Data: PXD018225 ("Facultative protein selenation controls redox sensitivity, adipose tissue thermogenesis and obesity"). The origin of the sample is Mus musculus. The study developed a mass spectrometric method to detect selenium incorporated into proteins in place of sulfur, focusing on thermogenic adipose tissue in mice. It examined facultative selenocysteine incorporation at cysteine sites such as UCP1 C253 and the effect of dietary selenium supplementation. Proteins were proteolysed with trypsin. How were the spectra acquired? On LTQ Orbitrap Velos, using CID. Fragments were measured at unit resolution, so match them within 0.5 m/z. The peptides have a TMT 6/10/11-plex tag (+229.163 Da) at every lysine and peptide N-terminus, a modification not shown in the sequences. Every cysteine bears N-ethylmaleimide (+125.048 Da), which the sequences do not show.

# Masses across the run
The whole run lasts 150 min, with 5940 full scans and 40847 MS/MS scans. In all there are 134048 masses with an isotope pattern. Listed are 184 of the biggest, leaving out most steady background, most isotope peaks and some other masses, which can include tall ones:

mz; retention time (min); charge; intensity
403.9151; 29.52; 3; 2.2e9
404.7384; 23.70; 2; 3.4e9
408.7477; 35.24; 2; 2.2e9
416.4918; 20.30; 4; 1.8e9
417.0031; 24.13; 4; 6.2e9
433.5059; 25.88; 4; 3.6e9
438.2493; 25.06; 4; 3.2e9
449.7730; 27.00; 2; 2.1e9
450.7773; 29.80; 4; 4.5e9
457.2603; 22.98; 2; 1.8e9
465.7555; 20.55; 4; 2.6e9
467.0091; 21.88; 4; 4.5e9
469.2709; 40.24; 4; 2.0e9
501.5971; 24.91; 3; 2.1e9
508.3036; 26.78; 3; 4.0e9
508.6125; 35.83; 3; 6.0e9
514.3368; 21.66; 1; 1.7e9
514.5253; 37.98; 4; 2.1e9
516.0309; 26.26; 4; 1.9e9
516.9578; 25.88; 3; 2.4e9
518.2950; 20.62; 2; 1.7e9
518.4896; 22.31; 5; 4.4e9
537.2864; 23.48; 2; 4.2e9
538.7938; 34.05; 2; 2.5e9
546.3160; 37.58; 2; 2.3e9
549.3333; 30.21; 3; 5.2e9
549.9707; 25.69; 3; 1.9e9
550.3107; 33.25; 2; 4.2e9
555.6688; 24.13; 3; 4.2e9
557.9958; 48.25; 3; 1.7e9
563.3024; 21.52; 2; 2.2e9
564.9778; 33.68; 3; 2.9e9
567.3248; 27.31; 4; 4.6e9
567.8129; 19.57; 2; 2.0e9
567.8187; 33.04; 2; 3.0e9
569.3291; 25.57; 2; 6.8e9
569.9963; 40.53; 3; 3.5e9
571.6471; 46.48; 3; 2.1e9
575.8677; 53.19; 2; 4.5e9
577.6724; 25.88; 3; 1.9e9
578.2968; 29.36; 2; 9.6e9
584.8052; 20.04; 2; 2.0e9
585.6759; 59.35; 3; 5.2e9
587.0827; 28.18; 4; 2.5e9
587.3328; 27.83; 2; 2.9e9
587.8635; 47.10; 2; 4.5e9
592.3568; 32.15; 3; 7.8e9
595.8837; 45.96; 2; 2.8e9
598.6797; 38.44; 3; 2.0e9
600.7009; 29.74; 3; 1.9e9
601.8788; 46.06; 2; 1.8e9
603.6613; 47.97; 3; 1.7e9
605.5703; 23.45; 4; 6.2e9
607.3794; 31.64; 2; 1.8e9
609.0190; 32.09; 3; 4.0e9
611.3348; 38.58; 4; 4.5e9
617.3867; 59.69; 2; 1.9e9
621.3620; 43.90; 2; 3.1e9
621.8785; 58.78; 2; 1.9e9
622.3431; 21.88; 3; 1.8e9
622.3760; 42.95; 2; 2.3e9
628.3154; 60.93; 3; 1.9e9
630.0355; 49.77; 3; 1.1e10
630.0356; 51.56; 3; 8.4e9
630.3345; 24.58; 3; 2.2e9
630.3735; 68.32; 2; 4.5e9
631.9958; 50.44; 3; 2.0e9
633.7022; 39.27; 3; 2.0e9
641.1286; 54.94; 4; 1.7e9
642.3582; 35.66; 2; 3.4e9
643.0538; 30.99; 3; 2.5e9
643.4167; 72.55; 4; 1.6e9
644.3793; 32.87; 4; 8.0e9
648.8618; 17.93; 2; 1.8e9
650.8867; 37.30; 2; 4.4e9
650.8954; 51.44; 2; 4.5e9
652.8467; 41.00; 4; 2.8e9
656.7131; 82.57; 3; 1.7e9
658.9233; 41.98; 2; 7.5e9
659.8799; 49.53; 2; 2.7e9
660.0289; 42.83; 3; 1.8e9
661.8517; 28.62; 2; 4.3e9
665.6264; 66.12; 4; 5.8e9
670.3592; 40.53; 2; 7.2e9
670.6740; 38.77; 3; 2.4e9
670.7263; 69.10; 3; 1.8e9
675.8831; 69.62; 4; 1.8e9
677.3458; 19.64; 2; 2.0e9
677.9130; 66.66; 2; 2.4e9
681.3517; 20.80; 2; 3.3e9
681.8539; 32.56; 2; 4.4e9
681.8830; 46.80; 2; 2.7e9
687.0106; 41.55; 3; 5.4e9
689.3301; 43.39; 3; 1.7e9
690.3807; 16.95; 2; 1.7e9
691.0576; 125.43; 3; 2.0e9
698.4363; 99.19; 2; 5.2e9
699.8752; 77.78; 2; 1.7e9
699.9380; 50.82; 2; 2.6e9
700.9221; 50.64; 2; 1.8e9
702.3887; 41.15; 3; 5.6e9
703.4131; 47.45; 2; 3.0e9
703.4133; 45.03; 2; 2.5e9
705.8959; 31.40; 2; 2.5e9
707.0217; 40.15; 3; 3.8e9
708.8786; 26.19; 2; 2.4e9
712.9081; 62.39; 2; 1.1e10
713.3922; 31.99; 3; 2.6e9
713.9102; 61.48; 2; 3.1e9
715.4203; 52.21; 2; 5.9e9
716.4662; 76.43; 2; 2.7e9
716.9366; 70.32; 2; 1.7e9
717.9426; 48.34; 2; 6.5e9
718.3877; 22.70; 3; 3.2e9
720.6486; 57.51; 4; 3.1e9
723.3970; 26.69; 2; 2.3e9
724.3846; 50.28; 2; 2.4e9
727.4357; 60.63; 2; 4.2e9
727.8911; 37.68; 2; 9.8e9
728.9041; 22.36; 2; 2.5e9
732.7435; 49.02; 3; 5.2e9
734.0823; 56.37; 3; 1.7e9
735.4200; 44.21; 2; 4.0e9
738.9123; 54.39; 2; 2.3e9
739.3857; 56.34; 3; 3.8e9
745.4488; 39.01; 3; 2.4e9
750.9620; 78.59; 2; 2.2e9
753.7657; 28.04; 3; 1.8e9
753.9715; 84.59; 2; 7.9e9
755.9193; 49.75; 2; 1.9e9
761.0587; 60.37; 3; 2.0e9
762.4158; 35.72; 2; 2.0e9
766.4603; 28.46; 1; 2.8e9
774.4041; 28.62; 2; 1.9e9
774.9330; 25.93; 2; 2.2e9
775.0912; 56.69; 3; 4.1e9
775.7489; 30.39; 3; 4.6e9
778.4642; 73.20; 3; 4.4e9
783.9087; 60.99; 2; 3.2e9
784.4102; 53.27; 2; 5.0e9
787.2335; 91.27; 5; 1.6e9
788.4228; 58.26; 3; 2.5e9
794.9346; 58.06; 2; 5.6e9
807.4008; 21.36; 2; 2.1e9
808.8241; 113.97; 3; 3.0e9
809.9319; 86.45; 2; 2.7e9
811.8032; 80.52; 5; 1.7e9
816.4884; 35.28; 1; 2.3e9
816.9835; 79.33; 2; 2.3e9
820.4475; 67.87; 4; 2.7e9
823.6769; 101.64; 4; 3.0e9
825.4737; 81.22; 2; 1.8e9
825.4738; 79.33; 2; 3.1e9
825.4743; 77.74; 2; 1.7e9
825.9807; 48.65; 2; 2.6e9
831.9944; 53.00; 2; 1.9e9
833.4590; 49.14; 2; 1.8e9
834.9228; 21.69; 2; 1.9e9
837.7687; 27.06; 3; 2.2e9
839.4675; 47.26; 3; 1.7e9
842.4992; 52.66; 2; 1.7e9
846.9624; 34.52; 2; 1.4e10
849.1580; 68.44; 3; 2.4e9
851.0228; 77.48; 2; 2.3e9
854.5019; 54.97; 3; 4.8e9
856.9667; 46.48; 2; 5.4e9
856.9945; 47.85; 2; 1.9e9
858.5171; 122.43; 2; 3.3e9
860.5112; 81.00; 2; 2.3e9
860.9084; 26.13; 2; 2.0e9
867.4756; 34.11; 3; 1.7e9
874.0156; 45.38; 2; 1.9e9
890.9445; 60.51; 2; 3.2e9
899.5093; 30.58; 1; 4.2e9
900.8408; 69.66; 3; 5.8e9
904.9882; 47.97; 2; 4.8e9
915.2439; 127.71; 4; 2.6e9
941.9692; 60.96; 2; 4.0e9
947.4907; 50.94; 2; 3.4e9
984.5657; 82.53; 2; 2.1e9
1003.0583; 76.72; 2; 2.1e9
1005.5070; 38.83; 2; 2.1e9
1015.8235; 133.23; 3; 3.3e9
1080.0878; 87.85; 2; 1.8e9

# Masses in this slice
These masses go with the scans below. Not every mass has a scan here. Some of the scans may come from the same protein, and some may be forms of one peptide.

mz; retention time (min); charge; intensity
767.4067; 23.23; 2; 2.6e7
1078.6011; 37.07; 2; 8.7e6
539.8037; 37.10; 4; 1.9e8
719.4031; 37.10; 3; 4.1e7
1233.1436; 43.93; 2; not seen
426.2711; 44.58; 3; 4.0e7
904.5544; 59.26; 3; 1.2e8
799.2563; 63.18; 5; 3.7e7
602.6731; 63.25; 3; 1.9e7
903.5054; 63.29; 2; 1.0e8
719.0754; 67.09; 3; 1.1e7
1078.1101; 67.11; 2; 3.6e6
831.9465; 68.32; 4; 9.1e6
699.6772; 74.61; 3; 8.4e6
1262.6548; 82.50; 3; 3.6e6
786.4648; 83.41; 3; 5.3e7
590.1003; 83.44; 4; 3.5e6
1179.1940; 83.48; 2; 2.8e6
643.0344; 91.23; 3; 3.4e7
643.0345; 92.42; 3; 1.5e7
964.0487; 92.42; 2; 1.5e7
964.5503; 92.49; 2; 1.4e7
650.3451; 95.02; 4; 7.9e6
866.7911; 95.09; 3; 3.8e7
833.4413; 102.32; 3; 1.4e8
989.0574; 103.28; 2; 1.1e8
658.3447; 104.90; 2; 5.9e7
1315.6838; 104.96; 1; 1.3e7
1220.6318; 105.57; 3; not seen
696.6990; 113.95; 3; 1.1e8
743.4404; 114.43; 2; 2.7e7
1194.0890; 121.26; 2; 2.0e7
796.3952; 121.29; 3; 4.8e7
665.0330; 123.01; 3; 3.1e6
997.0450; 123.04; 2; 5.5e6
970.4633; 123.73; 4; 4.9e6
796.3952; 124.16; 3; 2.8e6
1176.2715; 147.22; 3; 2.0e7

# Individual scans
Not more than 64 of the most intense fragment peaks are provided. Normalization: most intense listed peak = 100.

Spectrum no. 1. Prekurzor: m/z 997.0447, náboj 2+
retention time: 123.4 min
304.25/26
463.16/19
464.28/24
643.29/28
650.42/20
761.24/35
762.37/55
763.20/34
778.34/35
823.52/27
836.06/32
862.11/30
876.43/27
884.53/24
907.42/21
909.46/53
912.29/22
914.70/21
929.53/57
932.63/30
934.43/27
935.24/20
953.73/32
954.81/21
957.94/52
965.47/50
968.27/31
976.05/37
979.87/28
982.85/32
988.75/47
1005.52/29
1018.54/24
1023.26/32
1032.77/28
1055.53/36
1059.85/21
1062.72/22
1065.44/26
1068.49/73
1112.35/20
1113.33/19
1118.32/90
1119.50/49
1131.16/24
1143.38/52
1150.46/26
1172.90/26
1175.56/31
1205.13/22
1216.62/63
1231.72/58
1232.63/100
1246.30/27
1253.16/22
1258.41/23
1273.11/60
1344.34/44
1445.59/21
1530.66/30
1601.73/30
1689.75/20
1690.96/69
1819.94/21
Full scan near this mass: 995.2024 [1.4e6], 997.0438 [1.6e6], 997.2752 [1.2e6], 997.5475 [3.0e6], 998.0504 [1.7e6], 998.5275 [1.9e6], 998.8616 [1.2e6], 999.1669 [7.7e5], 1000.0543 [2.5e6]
Match: YAWQGVALLPFVDER
Assignment confidence: 0.99
Explained peaks: 304.25 y2+ | 464.28 b2+ | 650.42 b3+ | 762.37 y6+ | 763.20 y6+ isotope | 778.34 b4+ | 934.43 b6+ | 935.24 b6+ isotope | 1005.52 b7+ | 1231.72 b9+ | 1689.75 b13+

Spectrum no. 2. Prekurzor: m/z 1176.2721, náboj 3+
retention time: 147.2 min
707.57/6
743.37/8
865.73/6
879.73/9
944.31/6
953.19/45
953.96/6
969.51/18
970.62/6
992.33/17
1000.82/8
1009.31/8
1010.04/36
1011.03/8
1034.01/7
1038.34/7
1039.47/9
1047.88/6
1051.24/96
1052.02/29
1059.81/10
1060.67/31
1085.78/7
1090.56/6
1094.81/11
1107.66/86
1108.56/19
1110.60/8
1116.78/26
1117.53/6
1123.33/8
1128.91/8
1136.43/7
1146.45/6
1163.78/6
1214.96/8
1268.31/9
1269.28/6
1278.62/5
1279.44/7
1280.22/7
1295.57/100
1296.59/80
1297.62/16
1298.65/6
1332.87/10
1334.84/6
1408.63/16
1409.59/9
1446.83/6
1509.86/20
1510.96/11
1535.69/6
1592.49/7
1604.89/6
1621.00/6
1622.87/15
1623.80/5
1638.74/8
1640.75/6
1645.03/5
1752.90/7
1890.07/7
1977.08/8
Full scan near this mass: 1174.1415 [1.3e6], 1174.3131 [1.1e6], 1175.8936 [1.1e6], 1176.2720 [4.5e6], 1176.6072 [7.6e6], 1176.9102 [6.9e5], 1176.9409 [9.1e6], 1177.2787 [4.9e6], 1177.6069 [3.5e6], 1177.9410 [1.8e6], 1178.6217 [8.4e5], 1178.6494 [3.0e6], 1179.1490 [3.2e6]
Match: GYWAGLDASAQTTSHELTIPNDLIGCIIGR
Assignment confidence: 0.90
Explained peaks: 743.37 y6+ | 879.73 b15-H2O++ or b15-NH3++ | 953.19 b16++ | 969.51 y8+ | 970.62 y8+ isotope | 992.33 b7+ | 1009.31 b17++ | 1039.47 y18++ | 1051.24 b18-H2O++ | 1059.81 b18++ | 1107.66 b19-H2O++ | 1116.78 b19++ | 1268.31 y23++ | 1278.62 y11-NH3+ | 1279.44 b22++ | 1295.57 y11+ | 1296.59 y11+ isotope | 1408.63 y12+ | 1409.59 y12+ isotope | 1509.86 y13+ | 1510.96 y13+ isotope | 1604.89 y14-H2O+ | 1621.00 y29++ | 1622.87 y14+ | 1623.80 y14+ isotope | 1638.74 b14+

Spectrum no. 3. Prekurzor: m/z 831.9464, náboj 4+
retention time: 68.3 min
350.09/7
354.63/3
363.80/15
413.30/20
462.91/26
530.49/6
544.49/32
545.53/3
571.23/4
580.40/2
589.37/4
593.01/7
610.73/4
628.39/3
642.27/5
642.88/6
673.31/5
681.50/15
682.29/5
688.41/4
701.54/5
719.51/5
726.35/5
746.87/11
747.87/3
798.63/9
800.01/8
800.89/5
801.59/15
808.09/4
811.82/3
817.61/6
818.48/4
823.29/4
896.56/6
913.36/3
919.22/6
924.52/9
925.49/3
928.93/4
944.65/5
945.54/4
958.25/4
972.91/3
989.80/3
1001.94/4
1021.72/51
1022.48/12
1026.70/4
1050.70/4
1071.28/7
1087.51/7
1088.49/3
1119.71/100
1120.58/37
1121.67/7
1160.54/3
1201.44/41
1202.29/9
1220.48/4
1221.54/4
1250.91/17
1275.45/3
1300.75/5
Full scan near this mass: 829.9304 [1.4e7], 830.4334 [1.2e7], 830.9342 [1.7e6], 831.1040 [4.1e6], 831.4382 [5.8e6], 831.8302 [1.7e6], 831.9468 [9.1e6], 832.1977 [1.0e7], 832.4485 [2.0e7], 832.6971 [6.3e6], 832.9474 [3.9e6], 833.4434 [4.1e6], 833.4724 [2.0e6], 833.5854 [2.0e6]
Match: SNASHVVYPVPGNLEEEEWVRPVMK
Assignment confidence: 0.99
Explained peaks: 363.80 b5++ | 413.30 b6++ or b2-H2O+ | 462.91 b7++ | 544.49 b8++ | 681.50 y15+++ | 719.51 b12++ | 726.35 b5+ | 746.87 y17+++ | 924.52 b7+ | 925.49 b7+ isotope | 944.65 y13++ | 1021.72 y15++ | 1026.70 b17++ | 1071.28 y16++ | 1087.51 b8+ | 1088.49 b8+ isotope | 1119.71 y17++ | 1201.44 y18++ | 1250.91 y19++

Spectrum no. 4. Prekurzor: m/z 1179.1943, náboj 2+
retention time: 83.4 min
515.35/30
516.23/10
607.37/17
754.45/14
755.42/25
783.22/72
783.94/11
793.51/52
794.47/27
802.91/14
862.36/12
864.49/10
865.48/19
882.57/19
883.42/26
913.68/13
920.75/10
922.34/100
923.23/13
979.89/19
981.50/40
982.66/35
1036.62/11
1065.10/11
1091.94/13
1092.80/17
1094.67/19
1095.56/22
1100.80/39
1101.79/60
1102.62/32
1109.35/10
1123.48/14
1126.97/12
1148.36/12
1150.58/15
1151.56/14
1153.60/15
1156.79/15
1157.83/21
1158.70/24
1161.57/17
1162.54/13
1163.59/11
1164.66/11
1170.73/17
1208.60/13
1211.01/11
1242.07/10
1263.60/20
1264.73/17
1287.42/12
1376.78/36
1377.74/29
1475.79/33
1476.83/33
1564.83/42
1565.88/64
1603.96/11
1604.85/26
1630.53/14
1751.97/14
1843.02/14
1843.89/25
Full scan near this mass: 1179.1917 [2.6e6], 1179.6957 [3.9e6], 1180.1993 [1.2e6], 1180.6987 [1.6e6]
Match: GIDYDKLIVQFGSSK
Assignment confidence: 0.99
Explained peaks: 515.35 b3+ | 516.23 b3+ isotope | 607.37 y4+ | 754.45 y5+ | 783.22 y10++ | 793.51 b5+ | 794.47 b5+ isotope | 864.49 y6-H2O+ | 865.48 y6-NH3+ | 882.57 y6+ | 922.34 y12++ | 981.50 y7+ | 1094.67 y8+ | 1150.58 b6+ | 1263.60 b7+ | 1264.73 b7+ isotope | 1376.78 b8+ | 1377.74 b8+ isotope | 1475.79 b9+ | 1476.83 b9+ isotope | 1564.83 y10+ | 1603.96 b10+ | 1843.02 y12+

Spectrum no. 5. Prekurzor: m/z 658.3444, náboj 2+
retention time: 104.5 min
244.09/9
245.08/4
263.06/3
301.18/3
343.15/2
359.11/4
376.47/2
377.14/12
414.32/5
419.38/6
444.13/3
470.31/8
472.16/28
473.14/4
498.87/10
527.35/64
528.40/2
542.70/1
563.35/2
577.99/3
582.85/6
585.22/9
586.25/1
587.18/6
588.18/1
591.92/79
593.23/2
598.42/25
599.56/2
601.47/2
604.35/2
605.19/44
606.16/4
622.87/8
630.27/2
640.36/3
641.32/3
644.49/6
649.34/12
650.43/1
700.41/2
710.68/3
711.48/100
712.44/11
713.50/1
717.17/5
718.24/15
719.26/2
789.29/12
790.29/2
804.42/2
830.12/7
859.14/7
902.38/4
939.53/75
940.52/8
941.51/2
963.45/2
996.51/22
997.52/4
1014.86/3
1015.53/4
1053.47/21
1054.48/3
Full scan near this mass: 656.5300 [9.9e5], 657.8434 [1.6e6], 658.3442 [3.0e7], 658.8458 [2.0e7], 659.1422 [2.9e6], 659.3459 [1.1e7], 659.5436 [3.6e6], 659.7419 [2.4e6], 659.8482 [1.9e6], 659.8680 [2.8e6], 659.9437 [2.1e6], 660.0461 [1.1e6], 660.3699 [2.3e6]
Match: ALLALCGGED
Assignment confidence: 0.99
Explained peaks: 263.06 y2+ | 301.18 b1+ | 359.11 y4-H2O+ | 377.14 y4+ | 414.32 b2+ | 527.35 b3+ | 528.40 b3+ isotope | 587.18 y5-H2O+ | 588.18 y5-H2O+ isotope | 598.42 b4+ | 599.56 b4+ isotope | 605.19 y5+ | 606.16 y5+ isotope | 649.34 precursor-H2O++ | 711.48 b5+ | 712.44 b5+ isotope | 718.24 y6+ | 719.26 y6+ isotope | 789.29 y7+ | 790.29 y7+ isotope | 902.38 y8+ | 939.53 b6+ | 940.52 b6+ isotope | 996.51 b7+ | 1015.53 y9+ | 1053.47 b8+ | 1054.48 b8+ isotope

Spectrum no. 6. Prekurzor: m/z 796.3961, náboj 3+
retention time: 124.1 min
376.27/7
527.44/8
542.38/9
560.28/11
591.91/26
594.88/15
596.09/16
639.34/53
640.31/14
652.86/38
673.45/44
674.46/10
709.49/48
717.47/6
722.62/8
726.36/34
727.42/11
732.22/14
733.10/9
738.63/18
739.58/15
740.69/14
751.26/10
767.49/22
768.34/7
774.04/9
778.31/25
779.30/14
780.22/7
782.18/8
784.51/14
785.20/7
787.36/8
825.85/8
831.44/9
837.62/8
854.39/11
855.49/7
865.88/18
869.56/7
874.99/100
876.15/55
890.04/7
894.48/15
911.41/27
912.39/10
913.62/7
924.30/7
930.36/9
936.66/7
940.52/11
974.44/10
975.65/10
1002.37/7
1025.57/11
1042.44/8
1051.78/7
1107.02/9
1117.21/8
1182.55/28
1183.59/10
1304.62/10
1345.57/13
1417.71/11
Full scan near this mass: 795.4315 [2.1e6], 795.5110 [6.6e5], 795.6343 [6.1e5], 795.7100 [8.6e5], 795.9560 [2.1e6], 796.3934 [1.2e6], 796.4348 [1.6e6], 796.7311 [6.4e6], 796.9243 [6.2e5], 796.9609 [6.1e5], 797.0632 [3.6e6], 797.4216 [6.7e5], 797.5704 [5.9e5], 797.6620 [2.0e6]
Match: TFIFSDLEYMGQSPGFYR
Assignment confidence: 0.99
Explained peaks: 527.44 b7++ | 542.38 y4+ | 591.91 b8++ | 639.34 y5+ | 640.31 y5+ isotope | 673.45 b9++ | 726.36 y6+ | 727.42 y6+ isotope | 767.49 b11++ | 782.18 y13++ | 825.85 y14++ | 831.44 b12++ | 854.39 y7+ | 855.49 y7+ isotope | 865.88 b13-H2O++ | 874.99 b13++ | 890.04 y15-H2O++ | 894.48 y8-NH3+ | 911.41 y8+ | 912.39 y8+ isotope | 940.52 b6+ | 1025.57 b16++ or a7+ | 1042.44 y9+ | 1107.02 b17++ | 1182.55 b8+ | 1183.59 b8+ isotope | 1345.57 b9+

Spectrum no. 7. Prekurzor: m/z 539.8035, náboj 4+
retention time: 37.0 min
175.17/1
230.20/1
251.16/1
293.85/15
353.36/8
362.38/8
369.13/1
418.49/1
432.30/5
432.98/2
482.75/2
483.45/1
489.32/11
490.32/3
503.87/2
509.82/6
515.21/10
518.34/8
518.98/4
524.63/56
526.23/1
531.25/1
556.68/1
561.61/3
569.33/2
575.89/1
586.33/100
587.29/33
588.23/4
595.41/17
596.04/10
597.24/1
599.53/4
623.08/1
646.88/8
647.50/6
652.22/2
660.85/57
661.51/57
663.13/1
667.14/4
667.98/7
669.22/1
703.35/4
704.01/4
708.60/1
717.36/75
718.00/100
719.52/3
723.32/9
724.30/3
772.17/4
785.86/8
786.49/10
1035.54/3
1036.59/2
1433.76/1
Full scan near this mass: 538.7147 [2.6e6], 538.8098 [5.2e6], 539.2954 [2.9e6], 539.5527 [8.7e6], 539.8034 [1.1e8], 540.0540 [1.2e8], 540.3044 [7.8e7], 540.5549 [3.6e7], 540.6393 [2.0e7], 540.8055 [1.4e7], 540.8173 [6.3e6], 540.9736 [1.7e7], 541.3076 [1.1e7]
Match: KFETAPGMIHPGAWR
Assignment confidence: 0.99
Explained peaks: 293.85 y5++ | 353.36 y6-H2O++ | 362.38 y6++ | 482.75 b4++ | 489.32 y4+ | 490.32 y4+ isotope | 503.87 y9-H2O++ | 524.63 b10+++ | 561.61 y10++ | 586.33 y5+ | 587.29 y5+ isotope | 595.41 b7++ | 599.53 b13+++ | 647.50 y12++ | 660.85 b8++ | 717.36 b9++ | 723.32 y6+ | 724.30 y6+ isotope | 785.86 y14++ or b10++ | 1035.54 b5+ | 1036.59 b5+ isotope | 1433.76 b9+

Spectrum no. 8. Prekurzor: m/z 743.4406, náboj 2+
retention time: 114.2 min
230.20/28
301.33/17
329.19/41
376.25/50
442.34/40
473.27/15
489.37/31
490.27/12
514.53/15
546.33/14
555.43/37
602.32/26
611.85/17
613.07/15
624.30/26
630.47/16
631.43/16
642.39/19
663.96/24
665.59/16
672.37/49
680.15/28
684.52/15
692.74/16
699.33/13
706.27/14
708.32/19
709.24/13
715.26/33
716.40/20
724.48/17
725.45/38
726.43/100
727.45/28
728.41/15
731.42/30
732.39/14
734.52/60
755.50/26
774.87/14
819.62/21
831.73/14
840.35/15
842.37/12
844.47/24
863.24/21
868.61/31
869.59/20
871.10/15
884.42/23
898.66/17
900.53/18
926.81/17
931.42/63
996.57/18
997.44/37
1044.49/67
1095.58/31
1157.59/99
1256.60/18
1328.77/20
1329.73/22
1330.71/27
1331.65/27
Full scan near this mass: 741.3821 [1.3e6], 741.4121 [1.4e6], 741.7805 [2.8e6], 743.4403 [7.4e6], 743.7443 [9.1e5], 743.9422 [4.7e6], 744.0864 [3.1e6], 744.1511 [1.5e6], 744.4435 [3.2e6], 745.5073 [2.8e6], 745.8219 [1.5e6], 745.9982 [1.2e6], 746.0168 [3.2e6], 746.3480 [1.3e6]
Match: VLISILQSCR
Assignment confidence: 0.99
Explained peaks: 329.19 b1+ | 442.34 b2+ | 555.43 b3+ | 642.39 b4+ | 731.42 y5+ | 732.39 y5+ isotope | 734.52 precursor-H2O++ | 755.50 b5+ | 844.47 y6+ | 868.61 b6+ | 869.59 b6+ isotope | 931.42 y7+ | 996.57 b7+ | 1044.49 y8+ | 1157.59 y9+

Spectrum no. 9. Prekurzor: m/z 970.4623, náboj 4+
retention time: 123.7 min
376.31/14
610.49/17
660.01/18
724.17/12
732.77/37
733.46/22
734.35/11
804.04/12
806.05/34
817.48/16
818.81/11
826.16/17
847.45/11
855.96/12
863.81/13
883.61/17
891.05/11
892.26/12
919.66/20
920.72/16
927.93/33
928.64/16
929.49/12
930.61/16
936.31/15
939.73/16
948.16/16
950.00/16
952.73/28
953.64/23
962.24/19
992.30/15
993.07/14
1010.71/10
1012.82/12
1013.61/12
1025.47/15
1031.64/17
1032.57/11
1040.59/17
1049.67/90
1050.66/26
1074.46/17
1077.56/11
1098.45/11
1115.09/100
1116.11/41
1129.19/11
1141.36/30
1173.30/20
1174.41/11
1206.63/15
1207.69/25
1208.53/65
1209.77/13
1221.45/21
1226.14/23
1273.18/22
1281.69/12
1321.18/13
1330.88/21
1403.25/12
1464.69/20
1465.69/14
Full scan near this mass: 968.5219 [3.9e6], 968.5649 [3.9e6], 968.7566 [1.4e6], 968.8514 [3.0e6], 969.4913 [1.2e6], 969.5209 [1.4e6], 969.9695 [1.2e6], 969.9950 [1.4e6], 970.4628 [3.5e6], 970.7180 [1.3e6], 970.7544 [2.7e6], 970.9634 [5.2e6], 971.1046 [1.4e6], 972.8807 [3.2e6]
Match: WILDTDTFNEWMNEEDYEVSDDKSPVSR
Assignment confidence: 0.90
Explained peaks: 610.49 y9++ | 660.01 y10++ | 732.77 b10++ | 806.05 y18+++ or y12++ | 927.93 y14++ | 1049.67 y16++ | 1074.46 b7+ | 1077.56 b15++ | 1115.09 y17++ | 1208.53 y18++ | 1221.45 b8+ | 1330.88 b19++ | 1403.25 y21++ | 1464.69 b10+ | 1465.69 b10+ isotope

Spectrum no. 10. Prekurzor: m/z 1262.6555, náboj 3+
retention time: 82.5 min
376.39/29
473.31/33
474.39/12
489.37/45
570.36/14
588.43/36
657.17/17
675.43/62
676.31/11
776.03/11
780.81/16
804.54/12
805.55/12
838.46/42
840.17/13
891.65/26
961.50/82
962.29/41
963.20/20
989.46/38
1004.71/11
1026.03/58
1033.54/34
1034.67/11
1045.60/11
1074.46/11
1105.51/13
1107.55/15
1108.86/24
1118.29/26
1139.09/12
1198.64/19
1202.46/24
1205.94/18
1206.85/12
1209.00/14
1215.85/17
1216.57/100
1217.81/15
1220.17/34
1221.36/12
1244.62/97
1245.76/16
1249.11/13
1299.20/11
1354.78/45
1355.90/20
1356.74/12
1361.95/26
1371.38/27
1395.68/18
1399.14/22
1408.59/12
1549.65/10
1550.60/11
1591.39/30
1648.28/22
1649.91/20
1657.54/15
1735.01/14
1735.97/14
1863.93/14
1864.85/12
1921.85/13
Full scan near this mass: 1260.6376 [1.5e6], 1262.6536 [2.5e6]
Match: EEEQEDLTKDMDEPSPVPNVEEVTLPK isolated at M+1
Assignment confidence: 0.90
Explained peaks: 376.39 y1+ | 473.31 y2+ | 474.39 y2+ isotope | 776.03 y12++ | 780.81 b9++ | 838.46 b10++ | 961.50 b12++ | 989.46 b6+ | 1026.03 b13++ | 1074.46 b14++ or a7+ | 1118.29 b15++ | 1216.57 b17++ | 1354.78 y10+ | 1355.90 y10+ isotope | 1371.38 b20++ | 1399.14 y21++ | 1549.65 b23++ | 1591.39 b24-H2O++ | 1735.01 y14+ | 1735.97 y14+ isotope | 1863.93 y15+ | 1864.85 y15+ isotope | 1921.85 b12+

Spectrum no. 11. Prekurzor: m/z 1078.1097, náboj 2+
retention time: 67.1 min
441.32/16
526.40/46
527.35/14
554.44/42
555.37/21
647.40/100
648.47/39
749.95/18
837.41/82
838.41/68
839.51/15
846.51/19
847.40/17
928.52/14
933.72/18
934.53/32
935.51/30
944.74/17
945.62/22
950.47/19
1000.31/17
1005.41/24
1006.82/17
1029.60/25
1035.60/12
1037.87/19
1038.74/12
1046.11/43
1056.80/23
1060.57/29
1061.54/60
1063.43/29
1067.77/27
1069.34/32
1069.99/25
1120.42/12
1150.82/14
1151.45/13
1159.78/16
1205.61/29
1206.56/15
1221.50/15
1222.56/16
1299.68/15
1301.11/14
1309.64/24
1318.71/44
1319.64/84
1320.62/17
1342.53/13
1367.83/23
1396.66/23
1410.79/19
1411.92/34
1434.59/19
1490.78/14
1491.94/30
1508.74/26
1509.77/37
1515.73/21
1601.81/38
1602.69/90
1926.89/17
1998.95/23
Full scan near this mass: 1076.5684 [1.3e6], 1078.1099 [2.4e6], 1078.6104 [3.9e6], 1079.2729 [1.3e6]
Match: GGPIPADLEAASSLPSSK
Assignment confidence: 0.90
Explained peaks: 441.32 b3+ | 526.40 a4+ | 554.44 b4+ | 555.37 b4+ isotope | 647.40 y4+ | 648.47 y4+ isotope | 837.41 b7+ | 934.53 y7+ | 950.47 b8+ | 1005.41 y8+ | 1061.54 b9-H2O+ | 1069.34 precursor-H2O++ | 1205.61 y10+ | 1206.56 y10+ isotope | 1221.50 b11+ | 1318.71 y11+ | 1490.78 b14-H2O+ | 1508.74 b14+ | 1601.81 y14+

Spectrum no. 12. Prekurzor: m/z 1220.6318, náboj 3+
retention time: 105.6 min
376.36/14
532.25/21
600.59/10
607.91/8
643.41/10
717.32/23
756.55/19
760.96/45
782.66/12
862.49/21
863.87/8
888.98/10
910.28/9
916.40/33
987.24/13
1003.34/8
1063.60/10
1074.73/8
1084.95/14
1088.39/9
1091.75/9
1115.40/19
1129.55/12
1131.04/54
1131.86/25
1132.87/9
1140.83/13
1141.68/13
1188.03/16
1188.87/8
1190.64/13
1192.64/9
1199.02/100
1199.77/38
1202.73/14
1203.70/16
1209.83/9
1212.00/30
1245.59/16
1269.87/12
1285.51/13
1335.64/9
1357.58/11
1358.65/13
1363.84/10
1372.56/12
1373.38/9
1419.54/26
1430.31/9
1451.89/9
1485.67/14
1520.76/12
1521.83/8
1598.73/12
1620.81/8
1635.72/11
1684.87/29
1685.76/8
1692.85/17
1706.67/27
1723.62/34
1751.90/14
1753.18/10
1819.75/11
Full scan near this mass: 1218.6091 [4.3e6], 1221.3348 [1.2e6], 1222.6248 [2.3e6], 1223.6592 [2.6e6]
Match: DQAQEDAQVAAEILEIADTPSGDKTSLETR
Assignment confidence: 0.90
Explained peaks: 532.25 y7++ | 760.96 y12++ | 910.28 y15++ | 916.40 b6+ | 987.24 b7+ | 1063.60 y7+ | 1088.39 y18++ | 1115.40 b8+ | 1188.03 y20++ | 1285.51 b10+ | 1363.84 y24-H2O++ | 1372.56 y24++ | 1419.54 y11+ | 1430.31 y25++ | 1485.67 b12+ | 1520.76 y12+ | 1521.83 y12+ isotope | 1598.73 b13+ | 1635.72 y13+ | 1692.85 b28++ | 1706.67 y14+ | 1819.75 y15+

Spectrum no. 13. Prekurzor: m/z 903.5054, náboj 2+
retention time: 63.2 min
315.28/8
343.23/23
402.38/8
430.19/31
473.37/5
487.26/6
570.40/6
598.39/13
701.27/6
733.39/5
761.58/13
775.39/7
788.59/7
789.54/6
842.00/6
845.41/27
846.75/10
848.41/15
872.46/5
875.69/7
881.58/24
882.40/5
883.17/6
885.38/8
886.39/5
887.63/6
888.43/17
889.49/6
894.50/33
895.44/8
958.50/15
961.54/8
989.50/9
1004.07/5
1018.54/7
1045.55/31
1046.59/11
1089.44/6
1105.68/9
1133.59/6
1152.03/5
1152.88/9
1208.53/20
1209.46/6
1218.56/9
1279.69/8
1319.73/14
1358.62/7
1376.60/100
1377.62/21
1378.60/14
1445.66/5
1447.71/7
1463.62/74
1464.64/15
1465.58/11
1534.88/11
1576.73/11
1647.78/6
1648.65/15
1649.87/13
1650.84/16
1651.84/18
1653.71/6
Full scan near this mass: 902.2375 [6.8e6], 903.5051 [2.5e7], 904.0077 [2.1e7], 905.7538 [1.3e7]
Match: LSPAYSLGSLTGASPR
Assignment confidence: 0.99
Explained peaks: 315.28 a1+ | 343.23 b1+ | 402.38 a2+ | 430.19 y4+ | 487.26 y5+ | 598.39 b4+ | 701.27 y7+ | 733.39 a5+ | 761.58 b5+ | 845.41 y9+ | 848.41 b6+ | 894.50 precursor-H2O++ | 958.50 y10+ | 961.54 b7+ | 1018.54 b8+ | 1045.55 y11+ | 1046.59 y11+ isotope | 1105.68 b9+ | 1208.53 y12+ | 1209.46 y12+ isotope | 1218.56 b10+ | 1279.69 y13+ | 1319.73 b11+ | 1376.60 y14+ | 1377.62 y14+ isotope | 1445.66 y15-H2O+ | 1447.71 b13+ | 1463.62 y15+ | 1464.64 y15+ isotope | 1534.88 b14+

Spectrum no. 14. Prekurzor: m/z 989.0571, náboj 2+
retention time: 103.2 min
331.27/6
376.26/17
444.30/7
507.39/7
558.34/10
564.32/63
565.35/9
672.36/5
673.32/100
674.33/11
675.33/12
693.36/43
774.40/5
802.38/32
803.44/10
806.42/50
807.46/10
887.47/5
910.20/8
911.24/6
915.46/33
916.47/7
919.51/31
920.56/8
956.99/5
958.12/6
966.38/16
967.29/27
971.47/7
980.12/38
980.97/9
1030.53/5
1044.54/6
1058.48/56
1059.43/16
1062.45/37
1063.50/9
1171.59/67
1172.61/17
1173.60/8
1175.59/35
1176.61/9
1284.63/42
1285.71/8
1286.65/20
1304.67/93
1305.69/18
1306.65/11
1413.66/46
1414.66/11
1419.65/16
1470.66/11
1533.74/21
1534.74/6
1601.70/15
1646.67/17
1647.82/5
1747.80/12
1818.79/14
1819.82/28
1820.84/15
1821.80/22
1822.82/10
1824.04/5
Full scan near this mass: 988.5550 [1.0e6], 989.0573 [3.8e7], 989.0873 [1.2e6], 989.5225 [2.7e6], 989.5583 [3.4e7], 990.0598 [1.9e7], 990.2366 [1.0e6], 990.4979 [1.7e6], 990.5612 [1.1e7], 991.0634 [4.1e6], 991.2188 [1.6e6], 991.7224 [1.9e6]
Match: EGM[Oxidation]EAAVEKQRVR
Assignment confidence: 0.55
Could also be: something unlisted (0.45)
Explained peaks: 331.27 a1+ | 558.34 y4+ | 675.33 b4-NH3+ | 774.40 b10++ | 915.46 y5+ | 916.47 y5+ isotope | 980.12 precursor-H2O++ | 1062.45 b8+ | 1063.50 b8+ isotope | 1419.65 b9+

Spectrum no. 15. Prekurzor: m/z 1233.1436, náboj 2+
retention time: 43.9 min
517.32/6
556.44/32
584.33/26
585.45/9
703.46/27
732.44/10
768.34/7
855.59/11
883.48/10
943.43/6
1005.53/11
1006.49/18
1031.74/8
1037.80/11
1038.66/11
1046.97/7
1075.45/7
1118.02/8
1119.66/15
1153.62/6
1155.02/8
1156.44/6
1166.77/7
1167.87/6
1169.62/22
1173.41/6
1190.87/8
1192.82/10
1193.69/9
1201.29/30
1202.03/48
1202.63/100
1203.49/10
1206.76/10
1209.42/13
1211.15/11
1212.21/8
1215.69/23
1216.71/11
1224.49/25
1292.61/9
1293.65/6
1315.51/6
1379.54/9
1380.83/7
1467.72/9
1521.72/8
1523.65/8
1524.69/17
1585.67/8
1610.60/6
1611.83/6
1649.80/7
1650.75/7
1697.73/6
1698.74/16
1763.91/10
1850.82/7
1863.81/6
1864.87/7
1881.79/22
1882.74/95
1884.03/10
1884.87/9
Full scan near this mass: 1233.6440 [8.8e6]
Match: SGPLPSSSGSSSSSSQLSVATLGR
Assignment confidence: 0.99
Explained peaks: 517.32 y5+ | 556.44 a4+ | 584.33 b4+ | 585.45 b4+ isotope | 703.46 y7+ | 768.34 b6+ | 855.59 b7+ | 1031.74 y10+ | 1173.41 b11+ | 1292.61 y13+ | 1293.65 y13+ isotope | 1379.54 y14+ | 1521.72 b15+ | 1523.65 y16+ | 1649.80 b16+ | 1650.75 b16+ isotope | 1697.73 y18+ | 1863.81 y20-H2O+ | 1881.79 y20+

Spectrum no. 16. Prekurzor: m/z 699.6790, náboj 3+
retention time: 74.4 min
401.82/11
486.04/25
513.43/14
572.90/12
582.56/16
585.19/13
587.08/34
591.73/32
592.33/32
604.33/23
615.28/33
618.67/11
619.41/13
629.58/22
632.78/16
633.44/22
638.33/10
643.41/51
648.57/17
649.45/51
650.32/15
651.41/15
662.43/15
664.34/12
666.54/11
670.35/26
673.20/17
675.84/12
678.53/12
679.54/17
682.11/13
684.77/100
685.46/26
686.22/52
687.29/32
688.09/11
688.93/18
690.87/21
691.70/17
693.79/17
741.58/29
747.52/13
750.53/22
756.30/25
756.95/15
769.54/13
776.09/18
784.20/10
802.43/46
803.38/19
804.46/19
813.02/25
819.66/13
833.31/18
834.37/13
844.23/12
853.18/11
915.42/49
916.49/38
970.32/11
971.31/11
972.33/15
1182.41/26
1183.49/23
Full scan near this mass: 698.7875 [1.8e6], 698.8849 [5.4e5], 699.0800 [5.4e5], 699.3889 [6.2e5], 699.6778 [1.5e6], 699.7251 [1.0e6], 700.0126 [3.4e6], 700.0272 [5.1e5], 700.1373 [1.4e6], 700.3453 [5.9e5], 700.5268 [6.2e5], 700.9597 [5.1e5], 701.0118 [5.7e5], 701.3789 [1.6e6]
Match: DMQVVLPDHFPECGR
Assignment confidence: 0.98
Explained peaks: 591.73 y9++ | 604.33 b3+ | 632.78 b9++ | 648.57 y10++ | 686.22 y5+ | 693.79 precursor-H2O+++ | 747.52 y12++ | 802.43 b5+ | 803.38 b5+ isotope | 833.31 y6+ | 915.42 b6+ | 970.32 y7+ | 1182.41 y9+ | 1183.49 y9+ isotope

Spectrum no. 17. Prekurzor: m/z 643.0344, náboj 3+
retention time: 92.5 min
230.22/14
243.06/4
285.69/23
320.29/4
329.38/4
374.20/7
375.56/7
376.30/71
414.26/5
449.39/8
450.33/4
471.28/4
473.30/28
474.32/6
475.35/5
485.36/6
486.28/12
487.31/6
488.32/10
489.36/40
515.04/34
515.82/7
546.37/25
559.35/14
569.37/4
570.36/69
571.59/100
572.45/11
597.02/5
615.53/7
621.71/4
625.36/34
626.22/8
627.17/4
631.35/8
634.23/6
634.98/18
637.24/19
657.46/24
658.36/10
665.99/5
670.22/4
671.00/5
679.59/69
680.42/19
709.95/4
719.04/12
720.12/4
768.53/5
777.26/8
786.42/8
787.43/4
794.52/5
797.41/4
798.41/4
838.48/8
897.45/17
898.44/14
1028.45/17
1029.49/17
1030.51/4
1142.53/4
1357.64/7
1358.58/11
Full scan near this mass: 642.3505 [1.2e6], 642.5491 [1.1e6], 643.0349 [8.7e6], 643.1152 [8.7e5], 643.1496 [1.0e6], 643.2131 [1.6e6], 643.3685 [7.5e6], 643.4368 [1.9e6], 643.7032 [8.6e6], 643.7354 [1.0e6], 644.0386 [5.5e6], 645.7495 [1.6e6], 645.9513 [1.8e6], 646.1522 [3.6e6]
Match: QICVVMLESPPK
Assignment confidence: 0.99
Explained peaks: 285.69 y3++ | 329.38 y4++ | 376.30 y1+ | 471.28 b2+ | 473.30 y2+ | 474.32 y2+ isotope | 515.04 b6++ | 570.36 y3+ | 571.59 b7++ | 637.24 precursor-H2O+++ | 657.46 y4+ | 658.36 y4+ isotope | 679.59 b9++ | 719.04 b10-H2O++ | 786.42 y5+ | 787.43 y5+ isotope | 798.41 b4+ | 897.45 b5+ | 1028.45 b6+ | 1357.64 b9+

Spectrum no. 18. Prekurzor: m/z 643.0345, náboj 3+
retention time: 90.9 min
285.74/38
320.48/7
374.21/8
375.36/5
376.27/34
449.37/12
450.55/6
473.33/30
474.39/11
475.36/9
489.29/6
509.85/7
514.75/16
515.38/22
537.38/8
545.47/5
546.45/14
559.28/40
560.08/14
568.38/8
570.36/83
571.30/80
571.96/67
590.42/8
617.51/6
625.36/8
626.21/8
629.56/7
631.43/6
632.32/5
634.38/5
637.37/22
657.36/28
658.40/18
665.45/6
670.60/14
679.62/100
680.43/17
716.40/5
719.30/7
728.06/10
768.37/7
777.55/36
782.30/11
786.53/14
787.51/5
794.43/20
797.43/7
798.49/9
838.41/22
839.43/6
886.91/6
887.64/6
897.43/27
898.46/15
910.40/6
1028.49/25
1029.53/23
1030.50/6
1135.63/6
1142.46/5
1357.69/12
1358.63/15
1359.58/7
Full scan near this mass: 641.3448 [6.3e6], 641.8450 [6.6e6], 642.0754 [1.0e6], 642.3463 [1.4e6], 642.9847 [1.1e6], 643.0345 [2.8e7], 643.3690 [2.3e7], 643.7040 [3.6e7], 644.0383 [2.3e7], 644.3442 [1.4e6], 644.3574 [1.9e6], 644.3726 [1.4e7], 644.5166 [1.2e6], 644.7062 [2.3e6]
Same precursor as scan 17, but 2 min earlier. The peaks in common include scan 17's b9+, b9++, y1+, y2+, y3+, y3++, y4+ and y5+.
Match: QICVVMLESPPK
Assignment confidence: 0.99
Explained peaks: 285.74 y3++ | 376.27 y1+ | 449.37 b5++ | 473.33 y2+ | 474.39 y2+ isotope | 514.75 b6++ | 570.36 y3+ | 637.37 precursor-H2O+++ | 657.36 y4+ | 670.60 b9-H2O++ | 679.62 b9++ | 728.06 b10++ | 786.53 y5+ | 787.51 y5+ isotope | 798.49 b4+ | 897.43 b5+ | 898.46 b5+ isotope | 1028.49 b6+ | 1357.69 b9+

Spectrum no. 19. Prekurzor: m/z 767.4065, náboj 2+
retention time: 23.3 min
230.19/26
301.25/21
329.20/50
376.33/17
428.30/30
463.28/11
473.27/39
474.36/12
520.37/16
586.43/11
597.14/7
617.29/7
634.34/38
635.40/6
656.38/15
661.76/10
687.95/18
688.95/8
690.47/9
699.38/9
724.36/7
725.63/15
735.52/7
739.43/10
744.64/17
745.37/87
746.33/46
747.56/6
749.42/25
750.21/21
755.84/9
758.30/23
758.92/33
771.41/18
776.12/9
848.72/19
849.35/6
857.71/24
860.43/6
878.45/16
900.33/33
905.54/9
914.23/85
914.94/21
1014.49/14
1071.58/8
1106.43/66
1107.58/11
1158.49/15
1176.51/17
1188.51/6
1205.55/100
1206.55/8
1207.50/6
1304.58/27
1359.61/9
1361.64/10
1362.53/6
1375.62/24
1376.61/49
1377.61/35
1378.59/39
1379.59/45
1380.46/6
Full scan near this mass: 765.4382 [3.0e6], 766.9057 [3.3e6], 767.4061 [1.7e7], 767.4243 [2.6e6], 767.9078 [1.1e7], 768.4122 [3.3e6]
Match: VVCDENGSK
Assignment confidence: 0.99
Explained peaks: 301.25 a1+ | 329.20 b1+ | 376.33 y1+ | 428.30 b2+ | 463.28 y2+ | 520.37 y3+ | 617.29 y4-NH3+ | 634.34 y4+ | 635.40 y4+ isotope | 656.38 b3+ | 758.30 precursor-H2O++ | 771.41 b4+ | 860.43 y6-H2O+ | 878.45 y6+ | 900.33 b5+ | 1014.49 b6+ | 1071.58 b7+ | 1106.43 y7+ | 1107.58 y7+ isotope | 1158.49 b8+ | 1188.51 y8-NH3+ | 1205.55 y8+ | 1206.55 y8+ isotope

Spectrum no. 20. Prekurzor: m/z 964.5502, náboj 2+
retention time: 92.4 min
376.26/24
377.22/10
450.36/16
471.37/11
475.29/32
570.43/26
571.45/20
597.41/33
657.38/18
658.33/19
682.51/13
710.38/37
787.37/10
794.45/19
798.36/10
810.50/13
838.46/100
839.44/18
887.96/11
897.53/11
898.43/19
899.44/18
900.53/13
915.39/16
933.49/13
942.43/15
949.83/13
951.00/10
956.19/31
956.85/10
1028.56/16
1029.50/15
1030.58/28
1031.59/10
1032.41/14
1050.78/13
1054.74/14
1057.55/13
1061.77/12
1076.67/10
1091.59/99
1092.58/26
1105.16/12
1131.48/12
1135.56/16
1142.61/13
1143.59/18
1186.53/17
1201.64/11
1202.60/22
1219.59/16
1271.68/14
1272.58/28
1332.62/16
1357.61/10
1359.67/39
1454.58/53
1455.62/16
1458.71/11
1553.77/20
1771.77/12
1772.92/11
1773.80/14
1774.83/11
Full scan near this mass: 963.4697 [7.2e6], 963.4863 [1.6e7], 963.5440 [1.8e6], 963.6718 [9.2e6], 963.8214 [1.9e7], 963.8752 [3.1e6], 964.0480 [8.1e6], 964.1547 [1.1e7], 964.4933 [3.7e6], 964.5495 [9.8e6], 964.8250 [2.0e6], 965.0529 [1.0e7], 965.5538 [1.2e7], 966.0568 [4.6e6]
Match: QICVVMLESPPK isolated at M+1
Assignment confidence: 0.99
Explained peaks: 376.26 y1+ | 450.36 y6++ | 471.37 b2+ | 570.43 y3+ | 657.38 y4+ | 798.36 b4+ | 897.53 b5+ | 1028.56 b6+ | 1030.58 y7+ | 1031.59 y7+ isotope | 1357.61 b9+ | 1454.58 b10+ | 1455.62 b10+ isotope

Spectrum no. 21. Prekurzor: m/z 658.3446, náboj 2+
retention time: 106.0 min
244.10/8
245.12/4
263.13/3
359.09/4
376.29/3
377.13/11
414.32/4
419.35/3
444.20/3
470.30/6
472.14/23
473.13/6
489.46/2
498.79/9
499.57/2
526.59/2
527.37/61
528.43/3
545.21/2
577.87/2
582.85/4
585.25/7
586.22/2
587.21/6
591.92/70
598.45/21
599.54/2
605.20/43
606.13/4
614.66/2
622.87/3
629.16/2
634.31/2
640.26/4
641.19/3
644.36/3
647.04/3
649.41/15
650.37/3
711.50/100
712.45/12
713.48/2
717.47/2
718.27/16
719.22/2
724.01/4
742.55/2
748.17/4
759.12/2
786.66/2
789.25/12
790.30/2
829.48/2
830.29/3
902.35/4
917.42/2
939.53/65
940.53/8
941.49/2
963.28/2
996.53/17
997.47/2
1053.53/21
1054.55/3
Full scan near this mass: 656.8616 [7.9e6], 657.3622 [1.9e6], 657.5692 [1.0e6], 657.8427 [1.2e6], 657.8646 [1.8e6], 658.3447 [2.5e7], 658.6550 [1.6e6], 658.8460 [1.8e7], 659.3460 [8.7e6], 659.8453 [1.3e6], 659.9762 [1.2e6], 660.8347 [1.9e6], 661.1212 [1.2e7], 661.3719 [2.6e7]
The same precursor as scan 5, but 2 min later. Shared peaks include scan 5's b7+, b8+, y2+, y4+, y5+, y6+, y7+ and y8+.
Match: ALLALCGGED
Assignment confidence: 0.99
Explained peaks: 263.13 y2+ | 359.09 y4-H2O+ | 377.13 y4+ | 414.32 b2+ | 527.37 b3+ | 528.43 b3+ isotope | 587.21 y5-H2O+ | 598.45 b4+ | 599.54 b4+ isotope | 605.20 y5+ | 606.13 y5+ isotope | 649.41 precursor-H2O++ | 711.50 b5+ | 712.45 b5+ isotope | 718.27 y6+ | 719.22 y6+ isotope | 789.25 y7+ | 790.30 y7+ isotope | 902.35 y8+ | 939.53 b6+ | 940.53 b6+ isotope | 996.53 b7+ | 1053.53 b8+ | 1054.55 b8+ isotope

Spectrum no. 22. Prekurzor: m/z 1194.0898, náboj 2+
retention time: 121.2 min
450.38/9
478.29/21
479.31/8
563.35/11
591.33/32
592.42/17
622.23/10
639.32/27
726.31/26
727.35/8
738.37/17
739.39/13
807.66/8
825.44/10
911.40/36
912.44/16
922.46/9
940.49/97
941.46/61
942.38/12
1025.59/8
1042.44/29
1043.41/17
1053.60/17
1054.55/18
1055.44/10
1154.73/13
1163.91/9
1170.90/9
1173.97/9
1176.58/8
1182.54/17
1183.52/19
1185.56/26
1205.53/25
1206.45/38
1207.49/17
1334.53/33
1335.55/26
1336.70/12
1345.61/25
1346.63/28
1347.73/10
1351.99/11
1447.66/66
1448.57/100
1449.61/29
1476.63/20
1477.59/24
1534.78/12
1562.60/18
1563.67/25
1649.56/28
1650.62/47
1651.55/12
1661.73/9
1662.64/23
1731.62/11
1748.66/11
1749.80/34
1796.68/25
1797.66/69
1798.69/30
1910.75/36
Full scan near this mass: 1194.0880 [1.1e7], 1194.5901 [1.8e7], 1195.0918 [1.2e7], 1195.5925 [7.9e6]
The same neutral mass as scan 6, at another charge, but 3 min earlier. The peaks in common include scan 6's b6+, b8+, b9+, y5+, y6+, y8+ and y9+.
Match: TFIFSDLEYMGQSPGFYR
Assignment confidence: 0.99
Explained peaks: 450.38 a2+ | 478.29 b2+ | 479.31 b2+ isotope | 563.35 a3+ | 591.33 b3+ | 622.23 y5-NH3+ | 639.32 y5+ | 726.31 y6+ | 727.35 y6+ isotope | 738.37 b4+ | 807.66 b5-H2O+ | 825.44 b5+ | 911.40 y8+ | 922.46 b6-H2O+ | 940.49 b6+ | 941.46 b6+ isotope | 1025.59 a7+ | 1042.44 y9+ | 1043.41 y9+ isotope | 1053.60 b7+ | 1182.54 b8+ | 1205.53 y10+ | 1334.53 y11+ | 1335.55 y11+ isotope | 1345.61 b9+ | 1447.66 y12+ | 1476.63 b10+ | 1562.60 y13+ | 1649.56 y14+ | 1661.73 b12+ | 1748.66 b13+ | 1796.68 y15+

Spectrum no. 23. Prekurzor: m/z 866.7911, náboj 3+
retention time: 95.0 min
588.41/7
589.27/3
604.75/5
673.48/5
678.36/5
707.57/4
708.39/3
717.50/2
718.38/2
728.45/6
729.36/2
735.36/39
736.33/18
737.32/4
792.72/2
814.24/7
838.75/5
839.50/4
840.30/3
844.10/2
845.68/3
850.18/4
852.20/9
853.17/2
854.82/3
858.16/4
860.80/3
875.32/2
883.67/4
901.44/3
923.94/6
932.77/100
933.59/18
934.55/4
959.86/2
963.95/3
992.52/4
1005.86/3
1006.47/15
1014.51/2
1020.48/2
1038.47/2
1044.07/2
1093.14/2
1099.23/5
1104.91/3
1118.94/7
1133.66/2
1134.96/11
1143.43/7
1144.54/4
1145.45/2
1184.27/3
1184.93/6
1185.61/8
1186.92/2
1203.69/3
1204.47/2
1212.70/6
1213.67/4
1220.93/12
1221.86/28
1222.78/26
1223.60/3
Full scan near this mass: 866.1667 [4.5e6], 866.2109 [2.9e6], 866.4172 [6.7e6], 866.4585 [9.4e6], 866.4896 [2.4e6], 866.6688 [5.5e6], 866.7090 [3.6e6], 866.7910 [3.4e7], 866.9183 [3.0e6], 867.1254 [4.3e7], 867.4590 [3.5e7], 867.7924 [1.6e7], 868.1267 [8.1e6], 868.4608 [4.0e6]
Match: TAGTICLETFKDFPQMGR
Assignment confidence: 0.99
Explained peaks: 588.41 y5+ | 589.27 y5+ isotope | 673.48 b5+ | 735.36 y6+ | 736.33 y6+ isotope | 901.44 b6+ | 932.77 b12++ | 1006.47 b13++ | 1014.51 b7+ | 1134.96 y17++

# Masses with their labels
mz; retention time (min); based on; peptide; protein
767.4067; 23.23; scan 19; VVCDENGSK; Pabpc1
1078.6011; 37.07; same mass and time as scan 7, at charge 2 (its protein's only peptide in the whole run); KFETAPGMIHPGAWR; Ubap2l (rests on one peptide)
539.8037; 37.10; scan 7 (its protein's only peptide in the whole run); KFETAPGMIHPGAWR; Ubap2l (rests on one peptide)
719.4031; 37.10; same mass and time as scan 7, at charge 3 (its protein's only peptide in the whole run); KFETAPGMIHPGAWR; Ubap2l (rests on one peptide)
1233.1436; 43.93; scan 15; SGPLPSSSGSSSSSSQLSVATLGR; Phldb1
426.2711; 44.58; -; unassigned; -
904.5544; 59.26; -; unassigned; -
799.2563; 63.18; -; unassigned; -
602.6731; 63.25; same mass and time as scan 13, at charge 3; LSPAYSLGSLTGASPR; Phldb1
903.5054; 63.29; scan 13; LSPAYSLGSLTGASPR; Phldb1
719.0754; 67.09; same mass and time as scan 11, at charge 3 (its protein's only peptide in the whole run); GGPIPADLEAASSLPSSK; Mad1l1 (rests on one peptide)
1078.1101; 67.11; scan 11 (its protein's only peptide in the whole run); GGPIPADLEAASSLPSSK; Mad1l1 (rests on one peptide)
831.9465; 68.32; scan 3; SNASHVVYPVPGNLEEEEWVRPVMK; Smarcc2
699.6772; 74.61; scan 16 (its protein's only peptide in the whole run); DMQVVLPDHFPECGR; Kctd12b (rests on one peptide)
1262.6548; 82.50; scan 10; EEEQEDLTKDMDEPSPVPNVEEVTLPK isolated at M+1; Smarcc2
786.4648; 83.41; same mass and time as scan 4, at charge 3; GIDYDKLIVQFGSSK; Wars1
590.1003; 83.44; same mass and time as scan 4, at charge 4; GIDYDKLIVQFGSSK; Wars1
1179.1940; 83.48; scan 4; GIDYDKLIVQFGSSK; Wars1
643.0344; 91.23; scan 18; QICVVMLESPPK; Pcbp2 (or a close relative)
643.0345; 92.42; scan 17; QICVVMLESPPK; Pcbp2 (or a close relative)
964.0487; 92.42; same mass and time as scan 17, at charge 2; QICVVMLESPPK; Pcbp2 (or a close relative)
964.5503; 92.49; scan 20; QICVVMLESPPK isolated at M+1; Pcbp2 (or a close relative)
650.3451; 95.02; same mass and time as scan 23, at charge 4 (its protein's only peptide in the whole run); TAGTICLETFKDFPQMGR; Gspt2 (or a close relative) (rests on one peptide)
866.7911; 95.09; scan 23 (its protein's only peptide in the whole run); TAGTICLETFKDFPQMGR; Gspt2 (or a close relative) (rests on one peptide)
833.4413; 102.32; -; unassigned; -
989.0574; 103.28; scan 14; EGM[Oxidation]EAAVEKQRVR (uncertain); Xrn2, if the peptide is right
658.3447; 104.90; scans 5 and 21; ALLALCGGED; Anxa6
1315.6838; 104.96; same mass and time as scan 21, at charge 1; ALLALCGGED; Anxa6
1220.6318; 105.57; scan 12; DQAQEDAQVAAEILEIADTPSGDKTSLETR; Anxa6
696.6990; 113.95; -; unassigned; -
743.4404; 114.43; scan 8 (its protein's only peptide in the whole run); VLISILQSCR; Fastkd2 (rests on one peptide)
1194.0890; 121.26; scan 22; TFIFSDLEYMGQSPGFYR; Wars1
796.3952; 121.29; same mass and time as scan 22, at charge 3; TFIFSDLEYMGQSPGFYR; Wars1
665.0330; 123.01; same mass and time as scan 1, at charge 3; YAWQGVALLPFVDER; Xrn2
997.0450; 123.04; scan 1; YAWQGVALLPFVDER; Xrn2
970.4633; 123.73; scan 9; WILDTDTFNEWMNEEDYEVSDDKSPVSR; Smarcc2
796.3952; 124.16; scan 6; TFIFSDLEYMGQSPGFYR; Wars1
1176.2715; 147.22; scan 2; GYWAGLDASAQTTSHELTIPNDLIGCIIGR; Pcbp2

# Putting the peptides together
- Scans 2, 17, 18 and 20: 2 peptides of Poly(rC)-binding protein 2 (Pcbp2, Q61990). These scans cover residues 161-172 and 273-302 of its 362 residues. 1 of the peptides could also come from a close relative.
- Scans 3, 9 and 10: 3 peptides of SWI/SNF complex subunit SMARCC2 (Smarcc2, Q6PDG5). These scans cover residues 172-196, 241-268 and 333-359 of its 1213 residues.
- Scans 4, 6 and 22: 2 peptides of Tryptophan--tRNA ligase, cytoplasmic (Wars1, P32921). These scans cover residues 101-115 and 236-253 of its 481 residues.
- Scans 5, 12 and 21: 2 peptides of Annexin A6 (Anxa6, P14824). These scans cover residues 517-546 and 664-673 of its 673 residues.
- Scans 13 and 15: 2 peptides of Pleckstrin homology-like domain family B member 1 (Phldb1, Q6PDH0). These scans cover residues 540-555 and 983-1006 of its 1371 residues.